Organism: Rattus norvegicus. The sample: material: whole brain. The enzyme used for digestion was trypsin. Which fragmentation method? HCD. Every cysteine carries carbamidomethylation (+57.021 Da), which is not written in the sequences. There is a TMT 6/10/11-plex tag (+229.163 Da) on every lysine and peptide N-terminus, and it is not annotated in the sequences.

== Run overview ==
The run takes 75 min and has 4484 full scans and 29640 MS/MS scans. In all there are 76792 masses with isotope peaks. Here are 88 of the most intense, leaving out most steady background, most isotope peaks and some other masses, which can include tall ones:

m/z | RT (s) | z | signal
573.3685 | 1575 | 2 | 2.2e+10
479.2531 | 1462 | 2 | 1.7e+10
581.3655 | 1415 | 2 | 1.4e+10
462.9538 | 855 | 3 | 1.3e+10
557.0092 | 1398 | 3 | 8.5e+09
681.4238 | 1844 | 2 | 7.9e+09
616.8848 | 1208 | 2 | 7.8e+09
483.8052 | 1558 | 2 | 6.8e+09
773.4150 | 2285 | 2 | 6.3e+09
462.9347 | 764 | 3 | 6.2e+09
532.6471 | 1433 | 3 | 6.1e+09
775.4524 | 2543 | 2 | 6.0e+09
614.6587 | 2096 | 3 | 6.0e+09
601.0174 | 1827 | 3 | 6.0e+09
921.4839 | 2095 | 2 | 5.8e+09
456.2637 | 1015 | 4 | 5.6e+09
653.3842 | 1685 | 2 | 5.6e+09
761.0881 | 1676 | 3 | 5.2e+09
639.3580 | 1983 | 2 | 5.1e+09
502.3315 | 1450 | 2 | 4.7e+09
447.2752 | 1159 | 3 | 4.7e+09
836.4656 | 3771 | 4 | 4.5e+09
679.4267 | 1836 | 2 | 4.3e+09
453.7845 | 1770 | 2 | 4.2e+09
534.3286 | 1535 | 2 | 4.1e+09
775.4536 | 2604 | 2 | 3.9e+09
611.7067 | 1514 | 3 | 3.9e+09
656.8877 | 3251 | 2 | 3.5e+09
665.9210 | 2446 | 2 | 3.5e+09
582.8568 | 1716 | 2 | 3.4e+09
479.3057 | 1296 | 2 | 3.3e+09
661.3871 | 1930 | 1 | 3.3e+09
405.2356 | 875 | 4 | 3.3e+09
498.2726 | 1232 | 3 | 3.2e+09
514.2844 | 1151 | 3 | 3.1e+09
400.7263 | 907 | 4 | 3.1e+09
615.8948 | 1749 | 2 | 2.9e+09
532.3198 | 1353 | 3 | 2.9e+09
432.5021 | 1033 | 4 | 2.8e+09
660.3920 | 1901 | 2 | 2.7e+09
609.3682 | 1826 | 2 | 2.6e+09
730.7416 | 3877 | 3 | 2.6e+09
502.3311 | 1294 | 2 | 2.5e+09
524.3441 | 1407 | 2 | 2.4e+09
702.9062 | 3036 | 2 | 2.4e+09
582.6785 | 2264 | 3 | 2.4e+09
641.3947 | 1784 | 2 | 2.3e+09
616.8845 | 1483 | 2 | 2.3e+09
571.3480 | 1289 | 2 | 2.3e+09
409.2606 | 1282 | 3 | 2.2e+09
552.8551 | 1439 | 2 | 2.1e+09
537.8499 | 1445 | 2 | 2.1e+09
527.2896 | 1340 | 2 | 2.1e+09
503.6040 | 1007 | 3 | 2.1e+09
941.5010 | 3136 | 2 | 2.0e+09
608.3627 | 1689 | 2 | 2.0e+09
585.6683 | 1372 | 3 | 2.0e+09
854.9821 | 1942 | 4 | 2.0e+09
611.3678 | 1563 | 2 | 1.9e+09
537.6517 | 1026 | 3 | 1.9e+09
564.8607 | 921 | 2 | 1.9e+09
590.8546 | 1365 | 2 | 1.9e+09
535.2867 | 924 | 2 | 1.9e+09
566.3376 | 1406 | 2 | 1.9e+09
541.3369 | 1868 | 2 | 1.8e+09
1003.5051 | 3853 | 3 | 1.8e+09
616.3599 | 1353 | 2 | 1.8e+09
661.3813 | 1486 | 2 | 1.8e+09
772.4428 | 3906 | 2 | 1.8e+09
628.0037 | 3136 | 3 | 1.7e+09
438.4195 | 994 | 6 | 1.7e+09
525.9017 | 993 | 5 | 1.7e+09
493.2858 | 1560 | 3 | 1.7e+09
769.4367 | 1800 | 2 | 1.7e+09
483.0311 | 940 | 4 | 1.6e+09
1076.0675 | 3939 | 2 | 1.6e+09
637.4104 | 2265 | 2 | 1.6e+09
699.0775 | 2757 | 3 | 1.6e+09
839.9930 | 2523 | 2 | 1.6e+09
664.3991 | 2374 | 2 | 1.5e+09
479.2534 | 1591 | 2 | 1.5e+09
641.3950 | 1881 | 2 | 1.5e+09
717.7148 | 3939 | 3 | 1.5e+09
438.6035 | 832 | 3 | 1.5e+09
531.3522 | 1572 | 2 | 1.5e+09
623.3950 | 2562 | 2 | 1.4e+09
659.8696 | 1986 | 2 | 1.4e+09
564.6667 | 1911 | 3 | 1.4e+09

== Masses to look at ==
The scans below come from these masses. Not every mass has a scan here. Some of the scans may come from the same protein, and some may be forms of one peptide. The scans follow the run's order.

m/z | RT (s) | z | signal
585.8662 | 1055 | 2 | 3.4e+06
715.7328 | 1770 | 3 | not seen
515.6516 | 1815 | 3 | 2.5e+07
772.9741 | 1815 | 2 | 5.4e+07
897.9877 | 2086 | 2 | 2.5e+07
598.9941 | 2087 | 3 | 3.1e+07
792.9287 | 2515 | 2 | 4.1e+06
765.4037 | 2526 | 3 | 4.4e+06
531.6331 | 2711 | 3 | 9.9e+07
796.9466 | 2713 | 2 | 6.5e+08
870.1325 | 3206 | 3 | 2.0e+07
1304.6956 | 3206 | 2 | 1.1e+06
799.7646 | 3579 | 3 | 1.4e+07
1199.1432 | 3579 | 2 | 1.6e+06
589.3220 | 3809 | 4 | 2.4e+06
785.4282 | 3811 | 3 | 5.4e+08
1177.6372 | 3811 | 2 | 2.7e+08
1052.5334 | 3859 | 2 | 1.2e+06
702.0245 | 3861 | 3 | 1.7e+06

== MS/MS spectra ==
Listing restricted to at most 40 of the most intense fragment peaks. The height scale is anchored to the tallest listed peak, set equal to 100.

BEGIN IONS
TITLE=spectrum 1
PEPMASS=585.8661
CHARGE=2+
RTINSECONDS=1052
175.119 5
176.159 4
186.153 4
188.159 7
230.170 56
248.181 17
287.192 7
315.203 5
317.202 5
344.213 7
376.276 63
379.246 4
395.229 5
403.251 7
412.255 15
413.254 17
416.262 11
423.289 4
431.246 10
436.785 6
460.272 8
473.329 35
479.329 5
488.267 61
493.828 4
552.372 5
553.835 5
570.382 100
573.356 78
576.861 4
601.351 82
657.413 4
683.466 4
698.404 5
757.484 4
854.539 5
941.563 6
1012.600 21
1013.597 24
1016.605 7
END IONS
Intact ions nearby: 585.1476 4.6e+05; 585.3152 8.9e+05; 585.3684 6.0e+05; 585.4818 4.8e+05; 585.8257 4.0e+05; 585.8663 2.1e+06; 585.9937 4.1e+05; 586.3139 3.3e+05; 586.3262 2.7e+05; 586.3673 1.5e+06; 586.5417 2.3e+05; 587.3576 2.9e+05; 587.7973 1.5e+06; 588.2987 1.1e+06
Ion assignments: 376.276 y1 +K, 473.329 y2 +P, 570.382 y3 +P, 683.466 y4 +L, 287.192 b1 +G, 344.213 b2 +G, 431.246 b3 +S, 488.267 b4 +G, 601.351 b5 +L, 698.404 b6 +P, 552.372 y3-H2O, 403.251 a3, 460.272 a4, 573.356 a5, 576.861 precursor-H2O²⁺, 230.170 cleaved tag
Best candidate: GGSGLPPK
Match confidence: firm
Other contenders: none in contention
Source protein: RNA helicase (Ddx17, A6HSS3)

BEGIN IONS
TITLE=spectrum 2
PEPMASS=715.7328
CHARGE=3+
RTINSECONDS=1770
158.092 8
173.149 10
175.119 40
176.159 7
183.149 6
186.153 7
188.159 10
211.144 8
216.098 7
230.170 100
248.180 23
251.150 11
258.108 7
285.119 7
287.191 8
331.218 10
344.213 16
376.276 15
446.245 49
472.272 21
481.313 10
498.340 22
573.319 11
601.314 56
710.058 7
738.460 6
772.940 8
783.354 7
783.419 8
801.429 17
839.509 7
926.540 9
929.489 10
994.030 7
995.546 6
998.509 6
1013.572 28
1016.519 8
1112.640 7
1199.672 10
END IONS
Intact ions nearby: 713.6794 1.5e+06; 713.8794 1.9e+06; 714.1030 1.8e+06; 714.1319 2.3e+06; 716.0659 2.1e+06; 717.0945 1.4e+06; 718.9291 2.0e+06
Ion assignments: 175.119 y1 +R, 498.340 y4 +PLL, 772.940 y14²⁺, 344.213 b1 +N, 472.272 b2 +Q, 601.314 b3 +E, 801.429 b5 +LS, 929.489 b6 +Q, 1016.519 b7 +S, 158.092 y1-NH3, 481.313 y4-NH3, 738.460 y6-NH3, 839.509 y7-NH3, 926.540 y8-NH3, 1013.572 y9-NH3, 1112.640 y10-NH3, 1199.672 y11-NH3, 783.419 b5-H2O, 998.509 b7-H2O, 573.319 a3, 710.058 precursor-NH3³⁺, 183.149 internal PL-CO, 211.144 internal PL, 216.098 internal SQ, 258.108 internal QE, 230.170 cleaved tag
Best candidate: NQELSQSVSSTTRPLLR
Match confidence: firm
Other contenders: none in contention
Source protein: TATA element modulatory factor 1 (Tmf1, A0A0G2JZ48)

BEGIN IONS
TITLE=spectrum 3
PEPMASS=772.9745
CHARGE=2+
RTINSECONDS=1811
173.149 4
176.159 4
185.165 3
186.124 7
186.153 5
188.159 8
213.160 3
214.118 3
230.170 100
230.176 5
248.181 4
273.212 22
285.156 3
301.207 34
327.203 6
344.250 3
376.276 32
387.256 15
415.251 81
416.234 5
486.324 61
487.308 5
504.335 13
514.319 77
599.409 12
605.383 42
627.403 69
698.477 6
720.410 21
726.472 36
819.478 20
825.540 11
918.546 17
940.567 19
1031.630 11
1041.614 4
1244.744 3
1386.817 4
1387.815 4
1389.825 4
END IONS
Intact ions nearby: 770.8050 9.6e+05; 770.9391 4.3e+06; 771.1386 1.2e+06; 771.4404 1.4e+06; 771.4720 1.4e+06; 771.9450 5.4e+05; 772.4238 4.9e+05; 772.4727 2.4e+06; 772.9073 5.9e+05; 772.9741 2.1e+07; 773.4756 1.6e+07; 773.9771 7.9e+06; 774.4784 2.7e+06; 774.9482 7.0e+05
Ion assignments: 376.276 y1 +K, 504.335 y2 +Q, 605.383 y3 +T, 720.410 y4 +D, 819.478 y5 +V, 918.546 y6 +V, 1031.630 y7 +I, 1244.744 y9 +NV, 301.207 b1 +A, 415.251 b2 +N, 514.319 b3 +V, 627.403 b4 +I, 726.472 b5 +V, 825.540 b6 +V, 940.567 b7 +D, 1041.614 b8 +T, 487.308 y2-NH3, 273.212 a1, 387.256 a2, 486.324 a3, 599.409 a4, 698.477 a5, 185.165 internal VI-CO, 186.124 internal NV-CO, 213.160 internal VI, 214.118 internal NV, 327.203 internal NVI, 230.170 cleaved tag
Best candidate: ANVIVVDTQK
Match confidence: firm
Other contenders: none in contention
Source protein: Long-chain-fatty-acid--CoA ligase ACSBG1 (Acsbg1, Q924N5)

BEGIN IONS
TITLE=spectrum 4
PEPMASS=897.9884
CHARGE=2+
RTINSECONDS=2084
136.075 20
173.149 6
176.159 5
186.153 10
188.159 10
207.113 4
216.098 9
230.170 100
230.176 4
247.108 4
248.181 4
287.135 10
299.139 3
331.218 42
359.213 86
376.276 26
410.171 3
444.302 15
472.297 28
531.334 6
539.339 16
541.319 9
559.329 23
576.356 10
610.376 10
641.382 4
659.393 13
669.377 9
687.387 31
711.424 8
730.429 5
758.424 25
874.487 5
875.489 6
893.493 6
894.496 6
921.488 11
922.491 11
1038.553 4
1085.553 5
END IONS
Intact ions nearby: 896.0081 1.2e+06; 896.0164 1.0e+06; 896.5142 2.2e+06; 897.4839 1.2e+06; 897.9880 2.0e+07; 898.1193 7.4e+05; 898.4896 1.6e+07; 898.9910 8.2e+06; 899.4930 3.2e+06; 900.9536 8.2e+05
Ion assignments: 376.276 y1 +K, 539.339 y2 +Y, 610.376 y3 +A, 711.424 y4 +T, 874.487 y5 +Y, 359.213 b1 +E, 472.297 b2 +I, 559.329 b3 +S, 687.387 b4 +Q, 758.424 b5 +A, 921.488 b6 +Y, 541.319 b3-H2O, 669.377 b4-H2O, 331.218 a1, 444.302 a2, 531.334 a3, 659.393 a4, 730.429 a5, 893.493 a6, 216.098 internal SQ, 287.135 internal SQA, 136.075 imm Y, 230.170 cleaved tag, 894.496 a6 isotope, 922.491 b6 isotope
Best candidate: EISQAYYTAYK
Match confidence: firm
Other contenders: none in contention
Source protein: Annexin A3 (Anxa3, P14669)

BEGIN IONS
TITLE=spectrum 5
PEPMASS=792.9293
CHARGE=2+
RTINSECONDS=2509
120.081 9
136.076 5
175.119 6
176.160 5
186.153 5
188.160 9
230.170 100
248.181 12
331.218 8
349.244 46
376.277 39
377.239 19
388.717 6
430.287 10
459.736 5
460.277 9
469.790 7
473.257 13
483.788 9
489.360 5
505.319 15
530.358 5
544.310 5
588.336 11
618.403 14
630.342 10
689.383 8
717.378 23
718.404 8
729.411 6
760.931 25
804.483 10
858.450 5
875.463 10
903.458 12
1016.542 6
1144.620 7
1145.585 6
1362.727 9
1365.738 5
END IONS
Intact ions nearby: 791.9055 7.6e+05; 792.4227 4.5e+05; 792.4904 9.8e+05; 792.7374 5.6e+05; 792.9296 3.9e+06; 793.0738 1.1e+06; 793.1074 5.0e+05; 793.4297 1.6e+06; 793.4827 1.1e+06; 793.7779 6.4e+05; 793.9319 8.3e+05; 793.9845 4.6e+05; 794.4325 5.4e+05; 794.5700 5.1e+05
Ion assignments: 376.277 y1 +K, 505.319 y2 +E, 618.403 y3 +L, 804.483 y4 +W, 377.239 b1 +F, 1144.620 y7-CH4SO, 460.277 b2-CH4SO, 588.336 b3-CH4SO, 717.378 b4-CH4SO, 903.458 b5-CH4SO, 1016.542 b6-CH4SO, 1145.585 b7-CH4SO, 349.244 a1, 760.931 precursor-CH4SO²⁺, 120.081 imm F, 230.170 cleaved tag
Best candidate: FM(ox)QEWLEK
Match confidence: firm
Other contenders: none in contention
Source protein: acylphosphatase (Acyp1, A0A0G2K899)

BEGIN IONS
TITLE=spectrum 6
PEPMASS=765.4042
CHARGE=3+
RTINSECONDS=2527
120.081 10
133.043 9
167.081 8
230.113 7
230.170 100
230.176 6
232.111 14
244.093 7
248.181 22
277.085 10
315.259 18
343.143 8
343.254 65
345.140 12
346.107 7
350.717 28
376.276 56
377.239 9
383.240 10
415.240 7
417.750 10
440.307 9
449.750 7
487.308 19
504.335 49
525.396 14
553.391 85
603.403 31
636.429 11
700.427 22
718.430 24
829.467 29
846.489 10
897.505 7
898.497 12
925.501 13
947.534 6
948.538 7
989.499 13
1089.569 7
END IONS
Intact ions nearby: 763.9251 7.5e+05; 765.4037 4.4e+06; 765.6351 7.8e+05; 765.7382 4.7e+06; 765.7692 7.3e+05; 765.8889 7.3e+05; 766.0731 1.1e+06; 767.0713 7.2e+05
Ion assignments: 376.276 y1 +K, 504.335 y2 +Q, 603.403 y3 +V, 718.430 y4 +D, 846.489 y5 +Q, 947.534 y6 +T, 343.254 b1 +L, 440.307 b2 +P, 553.391 b3 +L, 700.427 b4 +M(ox), 829.467 b5 +E, 989.499 b6 +C, 487.308 y2-NH3, 350.717 y4-H2O²⁺, 636.429 b4-CH4SO, 925.501 b6-CH4SO, 315.259 a1, 525.396 a3, 230.113 internal TQ, 244.093 internal QD, 277.085 internal M(ox)E, 345.140 internal TQD, 133.043 imm C(cam), 230.170 cleaved tag, 948.538 y6 isotope
Best candidate: LPLM(ox)ECVQMTQDVQK
Match confidence: firm
Other contenders: none in contention
Source protein: ATP-dependent 6-phosphofructokinase, platelet type (Pfkp, P47860)

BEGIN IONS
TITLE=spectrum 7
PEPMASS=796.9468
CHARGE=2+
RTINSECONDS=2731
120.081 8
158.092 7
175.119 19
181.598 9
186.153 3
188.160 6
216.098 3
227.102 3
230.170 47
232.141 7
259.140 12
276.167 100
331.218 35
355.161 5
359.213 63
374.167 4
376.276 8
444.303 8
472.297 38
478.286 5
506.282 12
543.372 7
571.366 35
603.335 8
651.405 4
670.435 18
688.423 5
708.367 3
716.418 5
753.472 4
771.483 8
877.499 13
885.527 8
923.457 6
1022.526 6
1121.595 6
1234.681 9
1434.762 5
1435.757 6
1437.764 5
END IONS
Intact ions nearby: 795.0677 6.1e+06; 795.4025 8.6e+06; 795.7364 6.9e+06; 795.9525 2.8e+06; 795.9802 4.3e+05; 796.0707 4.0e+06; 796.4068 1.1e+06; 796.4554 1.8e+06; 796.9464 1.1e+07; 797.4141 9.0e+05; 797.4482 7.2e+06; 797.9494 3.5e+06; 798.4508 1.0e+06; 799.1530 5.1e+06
Ion assignments: 175.119 y1 +R, 276.167 y2 +T, 708.367 y6, 923.457 y8 +TN, 1022.526 y9 +V, 1121.595 y10 +V, 1234.681 y11 +L, 359.213 b1 +E, 472.297 b2 +L, 571.366 b3 +V, 670.435 b4 +V, 771.483 b5 +T, 885.527 b6 +N, 158.092 y1-NH3, 259.140 y2-NH3, 374.167 y3-NH3, 753.472 b5-H2O, 331.218 a1, 444.303 a2, 543.372 a3, 216.098 internal TN, 120.081 imm F, 230.170 cleaved tag
Best candidate: ELVVTNLGFDTR
Match confidence: firm
Other contenders: none in contention
Source protein: ATP-dependent 6-phosphofructokinase, platelet type (Pfkp, P47860)

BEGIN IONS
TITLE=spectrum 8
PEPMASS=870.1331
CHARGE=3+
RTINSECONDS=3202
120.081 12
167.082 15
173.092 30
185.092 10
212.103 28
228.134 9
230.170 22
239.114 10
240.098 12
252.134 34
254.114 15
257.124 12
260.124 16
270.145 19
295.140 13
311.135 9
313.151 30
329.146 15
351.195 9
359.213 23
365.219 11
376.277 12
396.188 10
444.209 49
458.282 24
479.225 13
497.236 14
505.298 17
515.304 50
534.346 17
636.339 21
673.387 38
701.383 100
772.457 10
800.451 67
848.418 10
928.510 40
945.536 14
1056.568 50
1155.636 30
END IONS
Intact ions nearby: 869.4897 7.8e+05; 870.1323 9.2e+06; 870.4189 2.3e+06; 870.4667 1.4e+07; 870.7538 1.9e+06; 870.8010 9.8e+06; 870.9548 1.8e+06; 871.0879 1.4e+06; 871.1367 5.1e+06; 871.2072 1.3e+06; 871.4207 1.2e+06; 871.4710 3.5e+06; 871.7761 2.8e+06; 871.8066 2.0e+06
Ion assignments: 173.092 y2 +GP, 260.124 y3 +S, 444.209 y5 +PS, 359.213 b1 +E, 458.282 b2 +V, 515.304 b3 +G, 701.383 b4 +W, 800.451 b5 +V, 928.510 b6 +Q, 1056.568 b7 +Q, 1155.636 b8 +V, 329.146 y4-H2O, 673.387 a4, 772.457 a5, 167.082 internal PS-H2O, 185.092 internal PS, 212.103 internal PN, 228.134 internal VQ, 252.134 internal PAT-H2O, 257.124 internal QQ, 270.145 internal PAT, 295.140 internal PNT-H2O, 313.151 internal PNT, 230.170 cleaved tag
Best candidate: EVGWVQQVPNTTTLPATLPSSGP
Match confidence: firm
Other contenders: none in contention
Source protein: Cytoglobin (Cygb, Q921A4)

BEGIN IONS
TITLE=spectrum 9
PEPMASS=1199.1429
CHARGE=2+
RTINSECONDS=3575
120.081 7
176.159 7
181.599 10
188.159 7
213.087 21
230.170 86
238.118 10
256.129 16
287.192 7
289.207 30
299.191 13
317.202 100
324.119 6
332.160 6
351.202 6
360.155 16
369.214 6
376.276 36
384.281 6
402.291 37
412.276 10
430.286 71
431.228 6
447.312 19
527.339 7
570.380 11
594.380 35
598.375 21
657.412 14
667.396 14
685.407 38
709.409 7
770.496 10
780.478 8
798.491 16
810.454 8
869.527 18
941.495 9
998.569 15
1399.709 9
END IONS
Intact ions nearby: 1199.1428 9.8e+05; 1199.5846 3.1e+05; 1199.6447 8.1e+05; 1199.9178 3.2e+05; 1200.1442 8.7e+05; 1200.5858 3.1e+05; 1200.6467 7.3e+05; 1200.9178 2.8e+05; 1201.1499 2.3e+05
Ion assignments: 376.276 y1 +K, 447.312 y2 +A, 594.380 y3 +F, 709.409 y4 +D, 810.454 y5 +T, 941.495 y6 +M, 1399.709 y10, 317.202 b1 +S, 430.286 b2 +L, 527.339 b3 +P, 598.375 b4 +A, 685.407 b5 +S, 798.491 b6 +L, 869.527 b7 +A, 998.569 b8 +E, 412.276 b2-H2O, 667.396 b5-H2O, 780.478 b6-H2O, 289.207 a1, 402.291 a2, 570.380 a4, 657.412 a5, 770.496 a6, 213.087 internal PD, 238.118 internal PAS-H2O, 256.129 internal PAS, 332.160 internal VMT, 360.155 internal PDF, 369.214 internal LPAS, 120.081 imm F, 230.170 cleaved tag
Best candidate: SLPASLAEPDFVMTDFAK
Match confidence: firm
Other contenders: none in contention
Source protein: Ubiquitin-like modifier-activating enzyme 1 (Uba1, Q5U300)

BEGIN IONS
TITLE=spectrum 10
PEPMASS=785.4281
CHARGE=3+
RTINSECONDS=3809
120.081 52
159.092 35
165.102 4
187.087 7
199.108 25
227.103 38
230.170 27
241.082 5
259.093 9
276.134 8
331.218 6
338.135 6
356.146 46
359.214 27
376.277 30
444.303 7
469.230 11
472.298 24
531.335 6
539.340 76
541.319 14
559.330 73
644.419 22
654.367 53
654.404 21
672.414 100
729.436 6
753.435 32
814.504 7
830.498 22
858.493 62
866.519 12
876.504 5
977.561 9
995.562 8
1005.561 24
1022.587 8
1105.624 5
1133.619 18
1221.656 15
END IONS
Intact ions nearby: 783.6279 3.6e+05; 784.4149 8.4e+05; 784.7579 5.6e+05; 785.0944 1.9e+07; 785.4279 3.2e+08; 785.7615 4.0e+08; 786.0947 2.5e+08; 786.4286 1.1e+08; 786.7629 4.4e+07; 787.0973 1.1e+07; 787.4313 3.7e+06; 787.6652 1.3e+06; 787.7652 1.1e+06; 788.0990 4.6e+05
Ion assignments: 376.277 y1 +K, 539.340 y2 +Y, 654.367 y3 +D, 753.435 y4 +V, 866.519 y5 +L, 995.562 y6 +E, 1221.656 y8 +PE, 359.214 b1 +E, 472.298 b2 +I, 559.330 b3 +S, 672.414 b4 +L, 858.493 b5 +W, 1005.561 b6 +F, 1133.619 b7 +Q, 541.319 b3-H2O, 654.404 b4-H2O, 331.218 a1, 444.303 a2, 531.335 a3, 644.419 a4, 830.498 a5, 977.561 a6, 1105.624 a7, 199.108 internal PE-CO, 227.103 internal PE, 241.082 internal EE-H2O, 259.093 internal EE, 276.134 internal FQ, 338.135 internal PEE-H2O, 356.146 internal PEE, 469.230 internal PEEL, 120.081 imm F, 159.092 imm W, 230.170 cleaved tag
Best candidate: EISLWFQPEELVDYK
Match confidence: firm
Other contenders: none in contention
Source protein: Nucleoside diphosphate kinase A (Nme1, Q05982)

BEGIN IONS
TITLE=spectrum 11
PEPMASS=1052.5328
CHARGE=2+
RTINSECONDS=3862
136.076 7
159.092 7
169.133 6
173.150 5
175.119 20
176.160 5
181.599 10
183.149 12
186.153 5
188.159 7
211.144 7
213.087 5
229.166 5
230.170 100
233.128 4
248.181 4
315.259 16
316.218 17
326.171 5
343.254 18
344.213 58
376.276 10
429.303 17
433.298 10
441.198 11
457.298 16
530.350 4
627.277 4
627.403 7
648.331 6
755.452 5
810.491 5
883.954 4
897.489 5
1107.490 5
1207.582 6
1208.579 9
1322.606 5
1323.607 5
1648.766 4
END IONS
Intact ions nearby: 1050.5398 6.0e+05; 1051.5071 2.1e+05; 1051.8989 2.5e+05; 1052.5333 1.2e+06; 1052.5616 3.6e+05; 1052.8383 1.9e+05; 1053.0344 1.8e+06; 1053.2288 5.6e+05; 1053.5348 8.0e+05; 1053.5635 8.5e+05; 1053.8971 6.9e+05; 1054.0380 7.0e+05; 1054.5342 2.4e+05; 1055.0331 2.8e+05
Ion assignments: 175.119 y1 +R, 648.331 y6, 1207.582 y10, 1322.606 y11 +D, 344.213 b1 +N, 457.298 b2 +I, 897.489 b6, 316.218 a1, 429.303 a2, 326.171 internal PID, 441.198 internal PIDD, 627.277 internal PIDDW, 159.092 imm W, 230.170 cleaved tag, 1323.607 y11 isotope
Best candidate: NIPIDDWIMETISGDR
Match confidence: good
Other contenders: none in contention
Source protein: Netrin receptor DCC (Dcc, Q63155)

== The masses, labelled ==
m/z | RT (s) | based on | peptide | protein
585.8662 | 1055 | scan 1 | GGSGLPPK | Ddx17
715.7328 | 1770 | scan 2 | NQELSQSVSSTTRPLLR | Tmf1
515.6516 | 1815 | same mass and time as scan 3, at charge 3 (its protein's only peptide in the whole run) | ANVIVVDTQK | Acsbg1 (rests on one peptide)
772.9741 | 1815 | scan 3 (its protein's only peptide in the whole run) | ANVIVVDTQK | Acsbg1 (rests on one peptide)
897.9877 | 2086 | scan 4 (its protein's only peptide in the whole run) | EISQAYYTAYK | Anxa3 (rests on one peptide)
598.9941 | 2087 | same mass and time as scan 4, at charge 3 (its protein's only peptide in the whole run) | EISQAYYTAYK | Anxa3 (rests on one peptide)
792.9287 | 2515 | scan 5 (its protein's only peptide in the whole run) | FM(ox)QEWLEK | Acyp1 (rests on one peptide)
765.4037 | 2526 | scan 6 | LPLM(ox)ECVQMTQDVQK | Pfkp
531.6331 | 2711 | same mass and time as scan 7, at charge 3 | ELVVTNLGFDTR | Pfkp
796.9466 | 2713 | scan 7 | ELVVTNLGFDTR | Pfkp
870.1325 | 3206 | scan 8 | EVGWVQQVPNTTTLPATLPSSGP | Cygb
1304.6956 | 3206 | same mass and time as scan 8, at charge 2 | EVGWVQQVPNTTTLPATLPSSGP | Cygb
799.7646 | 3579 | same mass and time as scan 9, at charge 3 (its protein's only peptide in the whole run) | SLPASLAEPDFVMTDFAK | Uba1 (rests on one peptide)
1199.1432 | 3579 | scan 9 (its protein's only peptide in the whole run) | SLPASLAEPDFVMTDFAK | Uba1 (rests on one peptide)
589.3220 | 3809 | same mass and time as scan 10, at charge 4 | EISLWFQPEELVDYK | Nme1
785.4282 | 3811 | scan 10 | EISLWFQPEELVDYK | Nme1
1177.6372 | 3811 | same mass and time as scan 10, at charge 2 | EISLWFQPEELVDYK | Nme1
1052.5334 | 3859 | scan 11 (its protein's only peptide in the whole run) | NIPIDDWIMETISGDR | Dcc (rests on one peptide)
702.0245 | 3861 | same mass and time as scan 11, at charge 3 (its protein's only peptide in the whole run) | NIPIDDWIMETISGDR | Dcc (rests on one peptide)

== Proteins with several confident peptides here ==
- Scans 6 and 7: 2 peptides of ATP-dependent 6-phosphofructokinase, platelet type (Pfkp, P47860). These scans cover residues 290-301 and 355-369 of its 788 residues.